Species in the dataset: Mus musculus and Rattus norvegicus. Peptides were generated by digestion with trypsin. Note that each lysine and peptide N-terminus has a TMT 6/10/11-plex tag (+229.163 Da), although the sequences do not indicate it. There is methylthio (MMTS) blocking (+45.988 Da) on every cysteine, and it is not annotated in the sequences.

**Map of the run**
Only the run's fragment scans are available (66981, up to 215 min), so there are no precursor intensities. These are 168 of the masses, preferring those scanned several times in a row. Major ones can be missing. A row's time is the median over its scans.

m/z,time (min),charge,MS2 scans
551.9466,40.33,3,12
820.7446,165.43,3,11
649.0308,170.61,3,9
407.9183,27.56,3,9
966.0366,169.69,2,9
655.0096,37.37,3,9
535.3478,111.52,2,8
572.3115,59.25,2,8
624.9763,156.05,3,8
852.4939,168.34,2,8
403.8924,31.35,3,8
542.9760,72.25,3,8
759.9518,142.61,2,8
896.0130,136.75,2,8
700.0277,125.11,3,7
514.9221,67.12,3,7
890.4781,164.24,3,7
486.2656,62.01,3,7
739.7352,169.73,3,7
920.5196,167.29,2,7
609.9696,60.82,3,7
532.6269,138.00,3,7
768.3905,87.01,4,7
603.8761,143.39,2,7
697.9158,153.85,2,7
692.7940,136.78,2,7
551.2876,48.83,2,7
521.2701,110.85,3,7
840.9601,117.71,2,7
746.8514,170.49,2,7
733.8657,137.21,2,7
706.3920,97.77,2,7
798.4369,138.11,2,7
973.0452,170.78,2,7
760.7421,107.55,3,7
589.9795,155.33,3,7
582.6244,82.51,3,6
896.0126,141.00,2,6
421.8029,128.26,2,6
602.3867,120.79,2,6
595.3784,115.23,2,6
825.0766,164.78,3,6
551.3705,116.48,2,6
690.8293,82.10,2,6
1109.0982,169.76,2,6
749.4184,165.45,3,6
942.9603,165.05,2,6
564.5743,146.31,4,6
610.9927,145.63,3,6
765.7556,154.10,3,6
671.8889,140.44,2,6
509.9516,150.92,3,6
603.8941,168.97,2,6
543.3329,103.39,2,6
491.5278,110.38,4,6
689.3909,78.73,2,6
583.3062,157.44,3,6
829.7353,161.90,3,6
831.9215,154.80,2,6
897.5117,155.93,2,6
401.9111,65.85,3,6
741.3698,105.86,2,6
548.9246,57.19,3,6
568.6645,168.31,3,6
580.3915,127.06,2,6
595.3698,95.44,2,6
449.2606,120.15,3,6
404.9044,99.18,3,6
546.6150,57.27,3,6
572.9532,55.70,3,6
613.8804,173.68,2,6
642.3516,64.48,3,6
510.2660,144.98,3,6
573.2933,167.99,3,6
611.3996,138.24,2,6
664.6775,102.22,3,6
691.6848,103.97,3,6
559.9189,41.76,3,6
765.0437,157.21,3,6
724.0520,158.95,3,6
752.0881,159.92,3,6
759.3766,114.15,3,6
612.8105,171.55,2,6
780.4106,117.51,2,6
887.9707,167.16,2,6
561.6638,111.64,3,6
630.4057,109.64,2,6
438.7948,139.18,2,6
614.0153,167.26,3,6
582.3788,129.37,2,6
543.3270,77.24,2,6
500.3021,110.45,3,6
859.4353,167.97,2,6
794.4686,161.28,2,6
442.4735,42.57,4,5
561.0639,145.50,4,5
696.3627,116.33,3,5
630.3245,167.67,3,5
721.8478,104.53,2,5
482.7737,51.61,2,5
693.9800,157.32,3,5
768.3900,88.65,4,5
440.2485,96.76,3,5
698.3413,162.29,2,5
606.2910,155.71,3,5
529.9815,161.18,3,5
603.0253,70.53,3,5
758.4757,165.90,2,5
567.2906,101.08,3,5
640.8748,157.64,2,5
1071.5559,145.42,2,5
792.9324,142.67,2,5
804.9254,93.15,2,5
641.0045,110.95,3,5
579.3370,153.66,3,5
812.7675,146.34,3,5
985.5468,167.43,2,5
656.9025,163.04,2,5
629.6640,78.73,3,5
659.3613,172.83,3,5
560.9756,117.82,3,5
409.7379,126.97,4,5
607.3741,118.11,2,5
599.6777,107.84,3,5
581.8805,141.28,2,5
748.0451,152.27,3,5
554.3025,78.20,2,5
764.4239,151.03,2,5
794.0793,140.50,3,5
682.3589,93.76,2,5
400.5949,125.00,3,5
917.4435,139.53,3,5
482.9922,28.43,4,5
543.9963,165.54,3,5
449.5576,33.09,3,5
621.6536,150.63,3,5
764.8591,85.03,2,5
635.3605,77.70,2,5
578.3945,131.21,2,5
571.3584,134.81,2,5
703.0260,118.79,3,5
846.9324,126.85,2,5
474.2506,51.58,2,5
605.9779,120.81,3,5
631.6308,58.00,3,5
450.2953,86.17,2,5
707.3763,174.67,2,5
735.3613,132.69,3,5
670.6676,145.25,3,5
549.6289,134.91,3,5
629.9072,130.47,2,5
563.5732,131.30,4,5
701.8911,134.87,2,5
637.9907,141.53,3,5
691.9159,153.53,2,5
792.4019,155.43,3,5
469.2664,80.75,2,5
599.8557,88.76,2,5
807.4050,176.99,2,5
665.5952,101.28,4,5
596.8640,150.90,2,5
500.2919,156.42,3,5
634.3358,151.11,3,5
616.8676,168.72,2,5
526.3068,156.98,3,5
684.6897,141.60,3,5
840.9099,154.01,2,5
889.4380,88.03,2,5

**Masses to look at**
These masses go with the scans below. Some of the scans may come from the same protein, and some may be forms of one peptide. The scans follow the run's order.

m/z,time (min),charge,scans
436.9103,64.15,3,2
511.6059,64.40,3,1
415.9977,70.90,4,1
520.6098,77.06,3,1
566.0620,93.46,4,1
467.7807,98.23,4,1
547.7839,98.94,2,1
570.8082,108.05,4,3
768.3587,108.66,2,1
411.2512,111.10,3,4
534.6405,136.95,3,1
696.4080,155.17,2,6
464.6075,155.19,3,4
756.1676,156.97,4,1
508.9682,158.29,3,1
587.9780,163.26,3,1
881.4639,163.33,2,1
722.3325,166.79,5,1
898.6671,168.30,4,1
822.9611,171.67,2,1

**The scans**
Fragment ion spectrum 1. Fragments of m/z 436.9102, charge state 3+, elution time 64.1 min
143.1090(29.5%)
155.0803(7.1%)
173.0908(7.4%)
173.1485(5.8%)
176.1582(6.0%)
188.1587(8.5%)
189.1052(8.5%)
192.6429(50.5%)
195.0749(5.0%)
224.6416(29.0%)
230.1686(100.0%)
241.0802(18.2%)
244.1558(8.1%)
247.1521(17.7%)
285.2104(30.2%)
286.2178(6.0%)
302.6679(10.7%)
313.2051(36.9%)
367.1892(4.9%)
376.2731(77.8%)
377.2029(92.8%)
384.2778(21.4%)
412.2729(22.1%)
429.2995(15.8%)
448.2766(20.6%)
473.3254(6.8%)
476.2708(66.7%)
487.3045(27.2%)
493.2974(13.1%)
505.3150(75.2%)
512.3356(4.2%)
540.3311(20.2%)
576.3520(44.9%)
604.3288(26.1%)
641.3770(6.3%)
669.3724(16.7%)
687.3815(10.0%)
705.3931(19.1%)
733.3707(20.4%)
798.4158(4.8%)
Candidates:
1) M[+15.9949]VQEAEK (99%)
From: Heat shock cognate 71 kDa protein (Hspa8, P63018, Rattus norvegicus)
Assignments:
- y(1), 376.2731
- y(2), 505.3150
- y(3), 576.3520
- y(4), 705.3931
- b(1), 377.2029
- b(2), 476.2708
- b(3), 604.3288
- b(4), 733.3707
- y(2)-H2O, 487.3045
- y(2)-H2O 2+, 244.1558
- y(4)-H2O, 687.3815
- b(2)-CH4SO, 412.2729
- b(3)-CH4SO, 540.3311
- b(4)-CH4SO, 669.3724
- a(2), 448.2766
- whole tag, 230.1686

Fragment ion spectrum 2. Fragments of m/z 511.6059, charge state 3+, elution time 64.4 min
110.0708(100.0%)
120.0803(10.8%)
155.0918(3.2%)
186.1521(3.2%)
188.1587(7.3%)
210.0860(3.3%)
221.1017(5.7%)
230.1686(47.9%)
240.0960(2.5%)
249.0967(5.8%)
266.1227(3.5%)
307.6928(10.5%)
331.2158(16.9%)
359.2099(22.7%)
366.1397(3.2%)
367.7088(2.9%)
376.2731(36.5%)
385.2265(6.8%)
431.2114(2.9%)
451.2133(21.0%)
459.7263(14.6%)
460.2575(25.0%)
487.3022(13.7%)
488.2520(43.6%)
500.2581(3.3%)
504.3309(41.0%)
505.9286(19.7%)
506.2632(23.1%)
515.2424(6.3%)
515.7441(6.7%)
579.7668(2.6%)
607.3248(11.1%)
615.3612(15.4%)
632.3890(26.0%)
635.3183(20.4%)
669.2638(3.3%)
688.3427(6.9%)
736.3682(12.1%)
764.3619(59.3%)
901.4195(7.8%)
Candidates:
1) EEFEHQQK (99%)
From: Heat shock cognate 71 kDa protein (Hspa8, P63018, Rattus norvegicus)
Assignments:
- y(1), 376.2731
- y(2), 504.3309
- y(3), 632.3890
- y(4) 2+, 385.2265
- b(1), 359.2099
- b(2), 488.2520
- b(3), 635.3183
- b(4), 764.3619
- b(5), 901.4195
- b(5) 2+, 451.2133
- b(6) 2+, 515.2424
- y(2)-NH3, 487.3022
- y(3)-NH3, 615.3612
- a(1), 331.2158
- a(2), 460.2575
- a(3), 607.3248
- a(4), 736.3682
- precursor-NH3 3+, 505.9286
- internal HQ, 266.1227
- Imm-H, 110.0708
- Imm-F, 120.0803
- whole tag, 230.1686
- precursor-NH3 3+ 13C, 506.2632
- b(6) 2+ 13C, 515.7441

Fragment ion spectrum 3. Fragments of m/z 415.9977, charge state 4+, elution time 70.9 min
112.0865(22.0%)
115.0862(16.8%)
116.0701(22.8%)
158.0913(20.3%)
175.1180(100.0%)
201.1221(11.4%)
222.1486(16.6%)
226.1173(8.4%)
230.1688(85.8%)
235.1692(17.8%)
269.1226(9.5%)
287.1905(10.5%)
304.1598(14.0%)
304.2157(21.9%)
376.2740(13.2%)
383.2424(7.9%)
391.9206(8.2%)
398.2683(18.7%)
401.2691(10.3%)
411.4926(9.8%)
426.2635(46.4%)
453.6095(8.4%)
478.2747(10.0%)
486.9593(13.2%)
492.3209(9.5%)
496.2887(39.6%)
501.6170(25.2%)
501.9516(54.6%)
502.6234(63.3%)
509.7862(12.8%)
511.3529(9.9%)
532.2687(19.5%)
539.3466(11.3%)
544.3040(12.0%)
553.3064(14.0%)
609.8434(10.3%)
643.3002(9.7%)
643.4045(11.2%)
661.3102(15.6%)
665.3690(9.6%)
Candidates:
1) GRLSKEDIER (99%)
From: Heat shock cognate 71 kDa protein (Hspa8, P63018, Rattus norvegicus)
Assignments:
- y(1), 175.1180
- y(2), 304.1598
- y(4), 532.2687
- y(5), 661.3102
- y(6) 2+, 509.7862
- y(7) 2+, 553.3064
- y(8) 2+, 609.8434
- b(1), 287.1905
- b(2) 2+, 222.1486
- b(4), 643.4045
- b(9) 3+, 496.2887
- y(1)-NH3, 158.0913
- y(5)-H2O, 643.3002
- b(2)-NH3, 426.2635
- b(3)-NH3, 539.3466
- b(5)-NH3 2+, 492.3209
- precursor-H2O 4+, 411.4926
- internal LS, 201.1221
- Imm-R-NH3, 112.0865
- whole tag, 230.1688

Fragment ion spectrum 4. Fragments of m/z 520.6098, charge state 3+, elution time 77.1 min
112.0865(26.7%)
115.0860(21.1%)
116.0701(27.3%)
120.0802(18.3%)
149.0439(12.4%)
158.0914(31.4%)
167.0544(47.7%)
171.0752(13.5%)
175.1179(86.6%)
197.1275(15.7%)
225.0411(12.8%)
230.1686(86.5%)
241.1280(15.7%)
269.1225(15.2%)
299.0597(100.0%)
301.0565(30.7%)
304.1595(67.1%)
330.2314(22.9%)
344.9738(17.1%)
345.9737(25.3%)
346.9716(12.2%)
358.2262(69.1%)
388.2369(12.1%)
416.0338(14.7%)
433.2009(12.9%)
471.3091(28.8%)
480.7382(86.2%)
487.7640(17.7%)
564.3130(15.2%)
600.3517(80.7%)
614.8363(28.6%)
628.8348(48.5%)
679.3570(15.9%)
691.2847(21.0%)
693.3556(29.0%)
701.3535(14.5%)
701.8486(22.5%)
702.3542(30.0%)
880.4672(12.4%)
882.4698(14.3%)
Candidates:
1) IQELQASQEER (70%)
From: Mitotic arrest deficient 1 like 1 (Mad1l1, A0A8I6A596, Rattus norvegicus), if the peptide is right
Assignments:
- y(1), 175.1179
- y(2), 304.1595
- y(3), 433.2009
- y(8) 2+, 480.7382
- b(2), 471.3091
- b(3), 600.3517
- y(1)-NH3, 158.0914
- Imm-R-NH3, 112.0865
- whole tag, 230.1686

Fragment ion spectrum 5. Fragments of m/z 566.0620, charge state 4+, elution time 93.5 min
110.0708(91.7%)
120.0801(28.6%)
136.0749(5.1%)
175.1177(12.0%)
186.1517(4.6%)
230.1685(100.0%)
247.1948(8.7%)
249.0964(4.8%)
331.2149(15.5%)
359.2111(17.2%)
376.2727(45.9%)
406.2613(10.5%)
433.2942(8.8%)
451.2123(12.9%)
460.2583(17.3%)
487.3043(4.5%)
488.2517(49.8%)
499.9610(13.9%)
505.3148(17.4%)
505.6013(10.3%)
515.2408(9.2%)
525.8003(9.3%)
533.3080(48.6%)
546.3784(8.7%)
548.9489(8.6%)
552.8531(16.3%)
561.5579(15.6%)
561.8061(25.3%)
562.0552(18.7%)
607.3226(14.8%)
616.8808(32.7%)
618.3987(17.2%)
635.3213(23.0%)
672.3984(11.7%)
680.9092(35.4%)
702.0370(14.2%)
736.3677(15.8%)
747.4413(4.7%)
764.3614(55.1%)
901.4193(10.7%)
Compared with scan 2, this peptide measures about 728.42 Da heavier. Shared peaks include that scan's b(1), b(2), b(3), b(4), b(5), b(5) 2+, b(6) 2+ and y(1).
Candidates:
1) EEFEHQQKELEK (99%)
From: Heat shock cognate 71 kDa protein (Hspa8, P63018, Rattus norvegicus)
Assignments:
- y(1), 376.2727
- y(2), 505.3148
- y(3), 618.3987
- y(4), 747.4413
- y(5) 2+, 552.8531
- y(6) 2+, 616.8808
- y(7) 2+, 680.9092
- y(8) 3+, 499.9610
- b(1), 359.2111
- b(2), 488.2517
- b(3), 635.3213
- b(4), 764.3614
- b(5), 901.4193
- b(5) 2+, 451.2123
- b(6) 2+, 515.2408
- b(8) 3+, 505.6013
- y(2)-H2O, 487.3043
- y(7)-NH3 2+, 672.3984
- a(1), 331.2149
- a(2), 460.2583
- a(3), 607.3226
- a(4), 736.3677
- precursor-H2O 4+, 561.5579
- precursor-NH3 4+, 561.8061
- Imm-H, 110.0708
- Imm-F, 120.0801
- whole tag, 230.1685
- precursor-NH3 4+ 13C, 562.0552

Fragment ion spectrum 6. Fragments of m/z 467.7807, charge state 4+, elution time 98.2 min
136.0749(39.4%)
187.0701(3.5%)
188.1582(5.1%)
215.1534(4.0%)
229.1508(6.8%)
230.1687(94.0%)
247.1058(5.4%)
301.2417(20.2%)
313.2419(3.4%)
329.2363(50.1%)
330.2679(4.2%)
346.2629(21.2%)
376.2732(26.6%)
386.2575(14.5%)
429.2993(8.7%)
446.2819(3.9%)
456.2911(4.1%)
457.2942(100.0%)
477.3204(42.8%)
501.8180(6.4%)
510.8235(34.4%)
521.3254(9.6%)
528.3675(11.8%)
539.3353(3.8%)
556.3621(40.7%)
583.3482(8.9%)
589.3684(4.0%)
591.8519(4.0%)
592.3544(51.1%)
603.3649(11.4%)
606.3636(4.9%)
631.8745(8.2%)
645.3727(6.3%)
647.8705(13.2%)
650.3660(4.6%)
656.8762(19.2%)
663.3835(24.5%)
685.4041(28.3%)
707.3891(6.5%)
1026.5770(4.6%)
Candidates:
1) VQVEYKGETK (99%)
From: Heat shock cognate 71 kDa protein (Hspa8, P63018, Rattus norvegicus)
Assignments:
- y(1), 376.2732
- y(2), 477.3204
- y(3), 606.3636
- y(4), 663.3835
- y(5) 2+, 510.8235
- y(6) 2+, 592.3544
- y(7) 2+, 656.8762
- b(1), 329.2363
- b(2), 457.2942
- b(3), 556.3621
- b(4), 685.4041
- b(6) 2+, 603.3649
- b(7) 2+, 631.8745
- y(4)-H2O, 645.3727
- y(5)-H2O 2+, 501.8180
- y(6)-H2O 2+, 583.3482
- y(7)-H2O 2+, 647.8705
- b(3)-NH3, 539.3353
- a(1), 301.2417
- a(2), 429.2993
- a(3), 528.3675
- internal GE, 187.0701
- internal YK, 521.3254
- internal EYK, 650.3660
- internal EYKG, 707.3891
- Imm-Y, 136.0749
- whole tag, 230.1687

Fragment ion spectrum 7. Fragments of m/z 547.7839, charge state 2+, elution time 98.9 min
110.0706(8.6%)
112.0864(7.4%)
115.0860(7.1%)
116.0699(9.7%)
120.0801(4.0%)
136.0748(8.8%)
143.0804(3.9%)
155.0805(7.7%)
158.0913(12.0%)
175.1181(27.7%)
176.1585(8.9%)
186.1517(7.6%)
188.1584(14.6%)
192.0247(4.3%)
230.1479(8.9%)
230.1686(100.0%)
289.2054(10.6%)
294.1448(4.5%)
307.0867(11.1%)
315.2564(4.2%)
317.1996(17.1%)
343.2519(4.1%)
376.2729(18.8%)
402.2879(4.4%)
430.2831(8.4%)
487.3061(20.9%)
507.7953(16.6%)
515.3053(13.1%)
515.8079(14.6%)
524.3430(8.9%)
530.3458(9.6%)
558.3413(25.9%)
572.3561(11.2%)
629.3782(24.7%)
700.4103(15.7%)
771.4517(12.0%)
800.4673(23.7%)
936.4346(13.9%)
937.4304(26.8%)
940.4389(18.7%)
Candidates:
1) SLGAAAACR (99%)
From: Zinc transporter ZIP13 (Slc39a13, Q2M1K6, Rattus norvegicus)
Assignments:
- y(1), 175.1181
- b(1), 317.1996
- b(2), 430.2831
- b(3), 487.3061
- b(4), 558.3413
- b(5), 629.3782
- b(6), 700.4103
- b(7), 771.4517
- y(1)-NH3, 158.0913
- y(2)-NH3, 307.0867
- a(1), 289.2054
- a(2), 402.2879
- a(4), 530.3458
- Imm-R-NH3, 112.0864
- whole tag, 230.1686

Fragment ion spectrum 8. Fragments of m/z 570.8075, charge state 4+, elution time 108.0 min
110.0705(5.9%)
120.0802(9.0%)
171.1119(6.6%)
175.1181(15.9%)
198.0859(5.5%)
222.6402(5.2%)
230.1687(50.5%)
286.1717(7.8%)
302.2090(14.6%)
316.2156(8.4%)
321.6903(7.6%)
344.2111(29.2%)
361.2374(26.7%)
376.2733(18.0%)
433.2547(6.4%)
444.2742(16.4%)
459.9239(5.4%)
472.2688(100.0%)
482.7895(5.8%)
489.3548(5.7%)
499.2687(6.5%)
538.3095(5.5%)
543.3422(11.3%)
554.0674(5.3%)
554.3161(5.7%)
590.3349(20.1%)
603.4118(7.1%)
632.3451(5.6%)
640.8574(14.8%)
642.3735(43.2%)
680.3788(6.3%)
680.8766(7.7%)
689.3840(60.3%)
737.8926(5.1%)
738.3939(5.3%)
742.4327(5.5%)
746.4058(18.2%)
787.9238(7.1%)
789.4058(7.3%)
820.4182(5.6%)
Candidates:
1) NQVAM[+15.9949]NPTNTVFDAKR (99%)
From: Heat shock cognate 71 kDa protein (Hspa8, P63018, Rattus norvegicus)
Assignments:
- y(1), 175.1181
- y(3), 603.4118
- y(3) 2+, 302.2090
- y(5) 2+, 433.2547
- y(6) 2+, 482.7895
- y(8) 2+, 590.3349
- y(9) 2+, 640.8574
- y(10) 2+, 689.3840
- y(10) 3+, 459.9239
- y(11) 2+, 746.4058
- b(1), 344.2111
- b(2), 472.2688
- b(4), 642.3735
- b(5), 789.4058
- y(9)-NH3 2+, 632.3451
- y(10)-H2O 2+, 680.3788
- y(10)-NH3 2+, 680.8766
- y(11)-NH3 2+, 737.8926
- b(3)-NH3, 554.3161
- a(1), 316.2156
- a(2), 444.2742
- a(3), 543.3422
- internal VA, 171.1119
- Imm-F, 120.0802
- whole tag, 230.1687
- y(11)-NH3 2+ 13C, 738.3939

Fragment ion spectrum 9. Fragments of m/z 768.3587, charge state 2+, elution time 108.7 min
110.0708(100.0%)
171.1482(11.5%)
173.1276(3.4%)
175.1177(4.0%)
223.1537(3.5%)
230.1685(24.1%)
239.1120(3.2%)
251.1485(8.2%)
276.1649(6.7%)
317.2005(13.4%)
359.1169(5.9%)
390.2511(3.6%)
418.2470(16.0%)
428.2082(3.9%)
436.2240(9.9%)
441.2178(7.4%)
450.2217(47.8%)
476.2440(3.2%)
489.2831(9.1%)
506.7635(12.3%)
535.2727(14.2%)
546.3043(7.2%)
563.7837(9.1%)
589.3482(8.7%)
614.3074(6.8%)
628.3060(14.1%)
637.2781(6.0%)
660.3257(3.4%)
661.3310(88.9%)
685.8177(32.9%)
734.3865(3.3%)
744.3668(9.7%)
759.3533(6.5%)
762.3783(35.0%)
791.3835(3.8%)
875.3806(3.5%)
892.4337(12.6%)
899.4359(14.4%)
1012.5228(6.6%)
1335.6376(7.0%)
Candidates:
1) STAGDTHLGGEDF (99%)
From: Heat shock cognate 71 kDa protein (Hspa8, P63018, Rattus norvegicus) (or a close relative)
Assignments:
- y(6), 637.2781
- y(8), 875.3806
- b(1), 317.2005
- b(2), 418.2470
- b(3), 489.2831
- b(4), 546.3043
- b(5), 661.3310
- b(6), 762.3783
- b(7), 899.4359
- b(7) 2+, 450.2217
- b(8), 1012.5228
- b(8) 2+, 506.7635
- b(9) 2+, 535.2727
- b(10) 2+, 563.7837
- b(11) 2+, 628.3060
- b(12) 2+, 685.8177
- b(6)-H2O, 744.3668
- b(7)-H2O 2+, 441.2178
- a(2), 390.2511
- a(6), 734.3865
- precursor-H2O 2+, 759.3533
- internal HL-CO, 223.1537
- internal TH, 239.1120
- internal HL, 251.1485
- internal GGED, 359.1169
- Imm-H, 110.0708
- whole tag, 230.1685

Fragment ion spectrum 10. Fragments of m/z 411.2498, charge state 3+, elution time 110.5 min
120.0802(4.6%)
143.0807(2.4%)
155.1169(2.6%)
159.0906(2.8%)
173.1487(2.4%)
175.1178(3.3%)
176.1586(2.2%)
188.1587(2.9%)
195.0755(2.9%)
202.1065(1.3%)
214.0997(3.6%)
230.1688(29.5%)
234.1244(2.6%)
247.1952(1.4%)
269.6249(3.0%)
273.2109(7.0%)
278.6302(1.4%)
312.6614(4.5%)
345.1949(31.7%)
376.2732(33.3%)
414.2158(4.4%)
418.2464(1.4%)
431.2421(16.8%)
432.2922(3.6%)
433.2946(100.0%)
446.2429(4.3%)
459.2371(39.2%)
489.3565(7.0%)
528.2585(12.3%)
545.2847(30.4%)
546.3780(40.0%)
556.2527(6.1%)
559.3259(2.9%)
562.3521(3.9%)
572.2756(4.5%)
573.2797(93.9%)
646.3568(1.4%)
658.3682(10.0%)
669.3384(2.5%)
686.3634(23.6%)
Candidates:
1) DNNLLGK (99%)
From: Heat shock cognate 71 kDa protein (Hspa8, P63018, Rattus norvegicus) (or a close relative)
Assignments:
- y(1), 376.2732
- y(2), 433.2946
- y(3), 546.3780
- b(1), 345.1949
- b(2), 459.2371
- b(3), 573.2797
- b(4), 686.3634
- b(3)-NH3, 556.2527
- b(4)-NH3, 669.3384
- a(2), 431.2421
- a(3), 545.2847
- a(4), 658.3682
- whole tag, 230.1688

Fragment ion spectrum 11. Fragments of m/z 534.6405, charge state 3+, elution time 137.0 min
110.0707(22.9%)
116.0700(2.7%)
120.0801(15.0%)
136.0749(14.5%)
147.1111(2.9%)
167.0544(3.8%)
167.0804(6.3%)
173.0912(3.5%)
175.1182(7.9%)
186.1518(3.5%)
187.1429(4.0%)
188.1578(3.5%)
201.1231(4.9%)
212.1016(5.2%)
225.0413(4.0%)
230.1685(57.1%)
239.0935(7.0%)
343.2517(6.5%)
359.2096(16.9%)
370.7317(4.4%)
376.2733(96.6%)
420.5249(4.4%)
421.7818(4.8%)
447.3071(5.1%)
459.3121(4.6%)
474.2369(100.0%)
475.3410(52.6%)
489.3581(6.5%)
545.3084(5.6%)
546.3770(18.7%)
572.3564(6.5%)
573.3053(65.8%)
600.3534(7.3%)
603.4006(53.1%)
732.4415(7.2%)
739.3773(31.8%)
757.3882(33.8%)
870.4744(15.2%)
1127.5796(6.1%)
Candidates:
1) EDVPSLEGAVK (99%)
From: GDP-fucose protein O-fucosyltransferase 2 (Pofut2, Q8VHI3, Mus musculus)
Assignments:
- y(1), 376.2733
- y(2), 475.3410
- y(3), 546.3770
- y(4), 603.4006
- y(5), 732.4415
- b(1), 359.2096
- b(2), 474.2369
- b(3), 573.3053
- b(5), 757.3882
- b(6), 870.4744
- b(9), 1127.5796
- b(5)-H2O, 739.3773
- a(3), 545.3084
- internal SL, 201.1231
- whole tag, 230.1685

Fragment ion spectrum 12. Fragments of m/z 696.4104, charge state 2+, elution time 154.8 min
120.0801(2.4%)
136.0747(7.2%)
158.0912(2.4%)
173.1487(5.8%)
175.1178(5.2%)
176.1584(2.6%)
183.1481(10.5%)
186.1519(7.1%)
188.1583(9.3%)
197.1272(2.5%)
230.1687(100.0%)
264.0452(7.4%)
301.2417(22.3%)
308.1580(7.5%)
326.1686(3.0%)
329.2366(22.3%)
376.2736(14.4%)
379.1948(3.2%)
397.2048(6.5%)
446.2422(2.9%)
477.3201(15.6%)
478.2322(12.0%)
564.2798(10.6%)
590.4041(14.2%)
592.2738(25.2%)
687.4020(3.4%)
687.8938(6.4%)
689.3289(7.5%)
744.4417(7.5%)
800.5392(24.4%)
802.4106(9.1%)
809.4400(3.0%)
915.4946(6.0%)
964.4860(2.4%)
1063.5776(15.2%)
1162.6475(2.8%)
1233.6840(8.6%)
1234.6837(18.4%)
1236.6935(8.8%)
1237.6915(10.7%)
Candidates:
1) VCNPIITK (99%)
From: Heat shock cognate 71 kDa protein (Hspa8, P63018, Rattus norvegicus)
Assignments:
- y(1), 376.2736
- y(2), 477.3201
- y(3), 590.4041
- y(5), 800.5392
- y(7), 1063.5776
- b(1), 329.2366
- b(2), 478.2322
- b(3), 592.2738
- b(4), 689.3289
- b(5), 802.4106
- b(6), 915.4946
- a(1), 301.2417
- a(3), 564.2798
- precursor-H2O 2+, 687.4020
- precursor-NH3 2+, 687.8938
- internal CN, 264.0452
- whole tag, 230.1687

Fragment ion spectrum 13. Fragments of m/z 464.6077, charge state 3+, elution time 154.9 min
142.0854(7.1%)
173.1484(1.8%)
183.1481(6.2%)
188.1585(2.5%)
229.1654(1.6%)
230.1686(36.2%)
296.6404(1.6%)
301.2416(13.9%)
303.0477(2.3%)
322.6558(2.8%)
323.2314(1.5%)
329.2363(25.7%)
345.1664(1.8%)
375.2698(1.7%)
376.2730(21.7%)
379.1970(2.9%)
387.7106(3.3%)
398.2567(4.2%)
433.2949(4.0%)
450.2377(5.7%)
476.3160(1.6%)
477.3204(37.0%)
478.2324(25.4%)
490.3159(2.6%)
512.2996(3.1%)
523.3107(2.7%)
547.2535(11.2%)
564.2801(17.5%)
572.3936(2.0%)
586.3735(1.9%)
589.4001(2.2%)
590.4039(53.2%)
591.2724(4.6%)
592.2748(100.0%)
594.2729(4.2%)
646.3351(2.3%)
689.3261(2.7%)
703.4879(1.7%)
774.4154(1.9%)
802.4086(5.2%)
Same neutral mass as scan 12, at another charge and at about the same time. Shared peaks include scan 12's b(1), b(2), b(3), b(4), b(5), y(1), y(2) and y(3).
Candidates:
1) VCNPIITK (99%)
From: Heat shock cognate 71 kDa protein (Hspa8, P63018, Rattus norvegicus)
Assignments:
- y(1), 376.2730
- y(2), 477.3204
- y(3), 590.4039
- y(4), 703.4879
- b(1), 329.2363
- b(2), 478.2324
- b(3), 592.2748
- b(4), 689.3261
- b(5), 802.4086
- y(3)-H2O, 572.3936
- a(1), 301.2416
- a(2), 450.2377
- a(3), 564.2801
- a(5), 774.4154
- whole tag, 230.1686

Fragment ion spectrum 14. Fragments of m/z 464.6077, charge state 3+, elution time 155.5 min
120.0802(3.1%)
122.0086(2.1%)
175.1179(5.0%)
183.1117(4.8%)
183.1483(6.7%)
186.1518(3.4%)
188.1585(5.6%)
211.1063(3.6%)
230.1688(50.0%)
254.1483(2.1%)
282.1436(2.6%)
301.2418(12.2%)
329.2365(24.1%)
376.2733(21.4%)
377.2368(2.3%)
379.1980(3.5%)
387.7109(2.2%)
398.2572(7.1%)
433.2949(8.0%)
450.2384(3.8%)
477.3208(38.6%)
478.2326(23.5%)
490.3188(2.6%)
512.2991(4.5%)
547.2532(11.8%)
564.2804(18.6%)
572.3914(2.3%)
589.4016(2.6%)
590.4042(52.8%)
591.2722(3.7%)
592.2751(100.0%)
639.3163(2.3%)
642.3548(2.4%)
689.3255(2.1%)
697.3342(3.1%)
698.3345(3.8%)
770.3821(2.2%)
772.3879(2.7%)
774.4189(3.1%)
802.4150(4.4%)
Same precursor as scan 13. Recurring here: scan 13's b(1), b(2), b(3), b(4), b(5), y(1), y(2) and y(3).
Candidates:
1) VCNPIITK (99%)
From: Heat shock cognate 71 kDa protein (Hspa8, P63018, Rattus norvegicus)
Assignments:
- y(1), 376.2733
- y(2), 477.3208
- y(3), 590.4042
- b(1), 329.2365
- b(2), 478.2326
- b(3), 592.2751
- b(4), 689.3255
- b(5), 802.4150
- y(3)-H2O, 572.3914
- a(1), 301.2418
- a(2), 450.2384
- a(3), 564.2804
- a(5), 774.4189
- whole tag, 230.1688

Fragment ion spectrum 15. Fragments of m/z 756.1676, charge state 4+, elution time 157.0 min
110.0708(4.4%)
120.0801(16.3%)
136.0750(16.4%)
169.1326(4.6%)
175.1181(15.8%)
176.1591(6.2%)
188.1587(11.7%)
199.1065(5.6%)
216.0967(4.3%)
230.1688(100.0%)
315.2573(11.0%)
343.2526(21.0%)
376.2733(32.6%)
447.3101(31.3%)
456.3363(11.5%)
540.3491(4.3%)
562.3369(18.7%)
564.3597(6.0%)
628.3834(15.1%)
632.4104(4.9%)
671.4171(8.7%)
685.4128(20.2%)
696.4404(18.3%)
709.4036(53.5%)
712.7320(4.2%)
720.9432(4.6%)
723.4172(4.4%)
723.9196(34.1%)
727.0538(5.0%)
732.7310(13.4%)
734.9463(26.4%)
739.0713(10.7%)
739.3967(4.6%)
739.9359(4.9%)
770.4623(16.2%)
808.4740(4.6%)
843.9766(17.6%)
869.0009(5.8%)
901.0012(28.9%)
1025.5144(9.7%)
Candidates:
1) LIGDAAKNQVAM[+15.9949]NPTNTVFDAK (99%)
From: Heat shock cognate 71 kDa protein (Hspa8, P63018, Rattus norvegicus)
Assignments:
- y(1), 376.2733
- y(2), 447.3101
- y(3), 562.3369
- y(4), 709.4036
- y(5), 808.4740
- b(1), 343.2526
- b(2), 456.3363
- b(4), 628.3834
- b(6), 770.4623
- b(7) 2+, 564.3597
- b(9) 2+, 685.4128
- b(10) 2+, 734.9463
- b(12) 2+, 843.9766
- b(13) 2+, 901.0012
- a(1), 315.2573
- internal PT, 199.1065
- internal TN, 216.0967
- Imm-F, 120.0801
- whole tag, 230.1688

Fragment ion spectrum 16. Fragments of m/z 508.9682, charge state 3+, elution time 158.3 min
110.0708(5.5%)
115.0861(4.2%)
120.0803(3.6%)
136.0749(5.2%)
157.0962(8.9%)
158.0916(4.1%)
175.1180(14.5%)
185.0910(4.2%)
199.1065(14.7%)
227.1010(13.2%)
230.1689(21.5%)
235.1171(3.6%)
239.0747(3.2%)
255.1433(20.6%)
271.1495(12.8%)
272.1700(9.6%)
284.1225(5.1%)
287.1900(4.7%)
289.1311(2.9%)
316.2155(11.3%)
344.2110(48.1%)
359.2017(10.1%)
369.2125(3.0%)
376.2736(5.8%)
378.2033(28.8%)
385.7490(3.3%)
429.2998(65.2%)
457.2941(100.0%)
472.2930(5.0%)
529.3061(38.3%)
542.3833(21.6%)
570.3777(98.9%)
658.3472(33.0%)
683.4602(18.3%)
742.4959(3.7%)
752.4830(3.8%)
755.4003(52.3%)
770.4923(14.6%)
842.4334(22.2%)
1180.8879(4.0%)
Candidates:
1) GGLIISPEGLSPR (99%)
From: Acyl-CoA dehydrogenase family, member 10 (Acad10, A0ABZ3NNP8, Rattus norvegicus)
Assignments:
- y(1), 175.1180
- y(2), 272.1700
- y(3), 359.2017
- y(5), 529.3061
- y(6), 658.3472
- y(7), 755.4003
- y(7) 2+, 378.2033
- y(8), 842.4334
- b(1), 287.1900
- b(2), 344.2110
- b(3), 457.2941
- b(4), 570.3777
- b(5), 683.4602
- b(6), 770.4923
- y(1)-NH3, 158.0916
- y(2)-NH3, 255.1433
- b(6)-H2O, 752.4830
- a(2), 316.2155
- a(3), 429.2998
- a(4), 542.3833
- a(6), 742.4959
- internal SP-CO, 157.0962
- internal SP, 185.0910
- internal PE-CO, 199.1065
- internal PE, 227.1010
- internal PEG, 284.1225
- whole tag, 230.1689

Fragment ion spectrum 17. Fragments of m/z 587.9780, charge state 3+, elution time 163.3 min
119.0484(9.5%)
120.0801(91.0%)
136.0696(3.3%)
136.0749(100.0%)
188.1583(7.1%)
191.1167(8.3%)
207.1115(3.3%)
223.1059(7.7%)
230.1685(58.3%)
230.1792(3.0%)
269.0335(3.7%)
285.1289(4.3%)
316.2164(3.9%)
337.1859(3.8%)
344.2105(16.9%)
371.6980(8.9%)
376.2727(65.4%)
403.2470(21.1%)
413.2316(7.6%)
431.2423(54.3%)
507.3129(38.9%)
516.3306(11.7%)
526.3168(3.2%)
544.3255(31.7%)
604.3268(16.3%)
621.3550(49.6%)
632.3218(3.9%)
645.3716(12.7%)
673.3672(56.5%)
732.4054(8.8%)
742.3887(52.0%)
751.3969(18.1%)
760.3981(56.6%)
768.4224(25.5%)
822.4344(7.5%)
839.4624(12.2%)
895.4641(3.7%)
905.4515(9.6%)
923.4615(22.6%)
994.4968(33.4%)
Candidates:
1) NSLESYAFNMK (99%)
From: Heat shock cognate 71 kDa protein (Hspa8, P63018, Rattus norvegicus)
Assignments:
- y(1), 376.2727
- y(2), 507.3129
- y(3), 621.3550
- y(4), 768.4224
- y(5), 839.4624
- b(1), 344.2105
- b(2), 431.2423
- b(3), 544.3255
- b(4), 673.3672
- b(5), 760.3981
- b(6), 923.4615
- b(7), 994.4968
- y(3)-NH3, 604.3268
- y(4)-NH3, 751.3969
- y(5)-NH3, 822.4344
- b(2)-H2O, 413.2316
- b(3)-H2O, 526.3168
- b(5)-H2O, 742.3887
- b(6)-H2O, 905.4515
- a(1), 316.2164
- a(2), 403.2470
- a(3), 516.3306
- a(4), 645.3716
- a(5), 732.4054
- a(6), 895.4641
- Imm-F, 120.0801
- Imm-Y, 136.0749
- whole tag, 230.1685

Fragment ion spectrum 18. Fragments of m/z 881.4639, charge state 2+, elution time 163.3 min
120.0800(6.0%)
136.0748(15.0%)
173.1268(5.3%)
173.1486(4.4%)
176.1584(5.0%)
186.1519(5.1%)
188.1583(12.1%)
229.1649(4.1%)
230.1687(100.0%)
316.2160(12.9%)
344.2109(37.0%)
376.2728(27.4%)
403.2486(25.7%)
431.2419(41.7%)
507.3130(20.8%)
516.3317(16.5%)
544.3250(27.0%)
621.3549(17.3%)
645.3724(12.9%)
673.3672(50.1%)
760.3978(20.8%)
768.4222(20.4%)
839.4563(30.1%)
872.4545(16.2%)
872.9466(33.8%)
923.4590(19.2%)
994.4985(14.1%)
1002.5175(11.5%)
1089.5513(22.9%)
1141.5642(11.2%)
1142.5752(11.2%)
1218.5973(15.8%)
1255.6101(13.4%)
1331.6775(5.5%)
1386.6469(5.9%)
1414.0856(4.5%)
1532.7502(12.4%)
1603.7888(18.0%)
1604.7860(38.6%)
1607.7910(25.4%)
Same neutral mass as scan 17, in a different charge state and at about the same time. Shared peaks include scan 17's b(5), b(6), b(7), y(1), y(2), y(3), y(4) and y(5).
Candidates:
1) NSLESYAFNMK (99%)
From: Heat shock cognate 71 kDa protein (Hspa8, P63018, Rattus norvegicus)
Assignments:
- y(1), 376.2728
- y(2), 507.3130
- y(3), 621.3549
- y(4), 768.4222
- y(5), 839.4563
- y(6), 1002.5175
- y(7), 1089.5513
- y(8), 1218.5973
- y(9), 1331.6775
- b(1), 344.2109
- b(2), 431.2419
- b(3), 544.3250
- b(4), 673.3672
- b(5), 760.3978
- b(6), 923.4590
- b(7), 994.4985
- b(8), 1141.5642
- b(9), 1255.6101
- b(10), 1386.6469
- a(1), 316.2160
- a(2), 403.2486
- a(3), 516.3317
- a(4), 645.3724
- precursor-H2O 2+, 872.4545
- precursor-NH3 2+, 872.9466
- Imm-F, 120.0800
- Imm-Y, 136.0748
- whole tag, 230.1687
- b(8) 13C, 1142.5752

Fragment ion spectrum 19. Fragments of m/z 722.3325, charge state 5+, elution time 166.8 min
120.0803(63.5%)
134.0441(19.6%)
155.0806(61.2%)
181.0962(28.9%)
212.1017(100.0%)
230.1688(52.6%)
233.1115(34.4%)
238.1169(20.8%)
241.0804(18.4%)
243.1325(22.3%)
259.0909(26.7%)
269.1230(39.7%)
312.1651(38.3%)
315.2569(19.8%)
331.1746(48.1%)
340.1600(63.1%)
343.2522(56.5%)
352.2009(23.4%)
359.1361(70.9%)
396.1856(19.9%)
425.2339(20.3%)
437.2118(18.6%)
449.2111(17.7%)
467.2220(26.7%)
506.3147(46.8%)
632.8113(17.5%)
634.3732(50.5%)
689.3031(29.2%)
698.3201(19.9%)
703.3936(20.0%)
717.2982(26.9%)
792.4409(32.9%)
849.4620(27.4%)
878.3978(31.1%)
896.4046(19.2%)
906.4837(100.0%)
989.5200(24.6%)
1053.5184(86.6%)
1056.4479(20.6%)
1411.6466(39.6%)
Candidates:
1) LYQSAGGM[+15.9949]PGGM[+15.9949]PGGFPGGGAPPSGGASSGPTIEEVD (90%)
From: Heat shock cognate 71 kDa protein (Hspa8, P63018, Rattus norvegicus)
Assignments:
- y(1), 134.0441
- y(2), 233.1115
- b(1), 343.2522
- b(2), 506.3147
- b(3), 634.3732
- b(5), 792.4409
- b(6), 849.4620
- b(7), 906.4837
- b(8), 1053.5184
- b(12), 1411.6466
- b(4)-H2O, 703.3936
- b(8)-CH4SO, 989.5200
- a(1), 315.2569
- internal PGG, 212.1017
- internal PGGG, 269.1230
- internal PGGGA, 340.1600
- internal GGM[+15.9949]P, 359.1361
- internal PPSGG, 396.1856
- internal PGGGAP, 437.2118
- internal PPSGGA, 467.2220
- Imm-F, 120.0803
- whole tag, 230.1688

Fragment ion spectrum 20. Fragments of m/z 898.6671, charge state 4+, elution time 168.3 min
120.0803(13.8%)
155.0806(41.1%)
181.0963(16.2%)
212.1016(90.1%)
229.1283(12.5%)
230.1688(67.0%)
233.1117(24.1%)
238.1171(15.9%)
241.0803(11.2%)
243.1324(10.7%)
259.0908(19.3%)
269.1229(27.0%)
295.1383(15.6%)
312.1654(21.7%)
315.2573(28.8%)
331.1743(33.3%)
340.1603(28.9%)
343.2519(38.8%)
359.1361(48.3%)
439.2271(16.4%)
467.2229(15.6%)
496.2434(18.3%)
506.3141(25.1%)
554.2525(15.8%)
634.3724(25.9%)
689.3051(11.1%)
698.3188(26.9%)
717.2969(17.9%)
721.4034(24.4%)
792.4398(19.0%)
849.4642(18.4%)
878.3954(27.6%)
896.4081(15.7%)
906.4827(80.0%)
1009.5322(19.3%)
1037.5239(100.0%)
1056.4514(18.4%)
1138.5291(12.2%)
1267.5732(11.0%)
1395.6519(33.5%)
Relative to scan 19, the neutral mass is about 15.99 Da lighter. Shared peaks include scan 19's b(1), b(2), b(3), b(5), b(6), b(7) and y(2). Shifted by that mass: scan 19's b(8) to 1037.5239, b(12) to 1395.6519.
Candidates:
1) LYQSAGGMPGGM[+15.9949]PGGFPGGGAPPSGGASSGPTIEEVD (90%)
From: Heat shock cognate 71 kDa protein (Hspa8, P63018, Rattus norvegicus)
Assignments:
- y(2), 233.1117
- b(1), 343.2519
- b(2), 506.3141
- b(3), 634.3724
- b(4), 721.4034
- b(5), 792.4398
- b(6), 849.4642
- b(7), 906.4827
- b(8), 1037.5239
- b(12), 1395.6519
- a(1), 315.2573
- a(8), 1009.5322
- internal PGG, 212.1016
- internal PGGG, 269.1229
- internal PGGGA, 340.1603
- internal PGGM[+15.9949], 359.1361
- internal PPSGGA, 467.2229
- Imm-F, 120.0803
- whole tag, 230.1688

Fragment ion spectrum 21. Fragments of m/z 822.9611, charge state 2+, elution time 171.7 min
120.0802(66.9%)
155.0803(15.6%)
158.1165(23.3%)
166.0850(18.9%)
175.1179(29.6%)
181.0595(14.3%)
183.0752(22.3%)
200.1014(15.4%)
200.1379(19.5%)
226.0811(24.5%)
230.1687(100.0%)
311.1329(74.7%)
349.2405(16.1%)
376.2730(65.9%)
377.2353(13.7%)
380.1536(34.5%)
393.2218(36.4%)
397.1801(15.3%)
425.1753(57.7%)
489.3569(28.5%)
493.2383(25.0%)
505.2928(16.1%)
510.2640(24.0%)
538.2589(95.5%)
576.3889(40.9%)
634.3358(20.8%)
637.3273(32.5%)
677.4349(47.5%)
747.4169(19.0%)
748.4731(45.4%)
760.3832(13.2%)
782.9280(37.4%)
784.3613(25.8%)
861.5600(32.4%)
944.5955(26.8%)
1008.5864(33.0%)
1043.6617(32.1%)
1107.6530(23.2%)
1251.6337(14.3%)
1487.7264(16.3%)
Candidates:
1) FEMM[+15.9949]LALTSK (85%)
From: Sperm-associated antigen 1 (Spag1, Q5U2X2, Rattus norvegicus)
Assignments:
- y(1), 376.2730
- y(4), 677.4349
- y(5), 748.4731
- y(6), 861.5600
- y(7), 1008.5864
- b(1), 377.2353
- b(3), 637.3273
- b(4), 784.3613
- y(7)-CH4SO, 944.5955
- b(9)-H2O, 1251.6337
- a(1), 349.2405
- Imm-F, 120.0802
- whole tag, 230.1687

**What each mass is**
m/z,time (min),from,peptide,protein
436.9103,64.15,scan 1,M[+15.9949]VQEAEK,Hspa8
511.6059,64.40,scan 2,EEFEHQQK,Hspa8
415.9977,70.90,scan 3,GRLSKEDIER,Hspa8
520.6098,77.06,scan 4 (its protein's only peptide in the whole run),IQELQASQEER (uncertain),"Mad1l1, if the peptide is right (rests on one peptide)"
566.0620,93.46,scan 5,EEFEHQQKELEK,Hspa8
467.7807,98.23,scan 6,VQVEYKGETK,Hspa8
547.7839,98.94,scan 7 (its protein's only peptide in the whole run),SLGAAAACR,Slc39a13 (rests on one peptide)
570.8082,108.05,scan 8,NQVAM[+15.9949]NPTNTVFDAKR,Hspa8
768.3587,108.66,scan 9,STAGDTHLGGEDF,Hspa8 (or a close relative)
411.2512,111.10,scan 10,DNNLLGK,Hspa8 (or a close relative)
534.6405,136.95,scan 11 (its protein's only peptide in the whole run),EDVPSLEGAVK,Pofut2 (rests on one peptide)
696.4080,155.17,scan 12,VCNPIITK,Hspa8
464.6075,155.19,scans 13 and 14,VCNPIITK,Hspa8
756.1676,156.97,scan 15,LIGDAAKNQVAM[+15.9949]NPTNTVFDAK,Hspa8
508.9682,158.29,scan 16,GGLIISPEGLSPR,Acad10
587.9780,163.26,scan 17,NSLESYAFNMK,Hspa8
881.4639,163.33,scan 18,NSLESYAFNMK,Hspa8
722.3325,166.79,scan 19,LYQSAGGM[+15.9949]PGGM[+15.9949]PGGFPGGGAPPSGGASSGPTIEEVD,Hspa8
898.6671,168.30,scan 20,LYQSAGGMPGGM[+15.9949]PGGFPGGGAPPSGGASSGPTIEEVD,Hspa8
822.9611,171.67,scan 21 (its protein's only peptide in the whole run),FEMM[+15.9949]LALTSK,Spag1 (rests on one peptide)

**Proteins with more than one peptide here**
- Scans 1, 2, 3, 5, 6, 8, 9, 10, 12, 13, 14, 15, 17, 18, 19 and 20: 12 peptides of Heat shock cognate 71 kDa protein (Hspa8, P63018, Rattus norvegicus). These scans cover residues 50-72, 103-112, 221-233, 452-458, 508-524, 540-550 and 590-646 of its 646 residues. 2 of the peptides could also come from a close relative.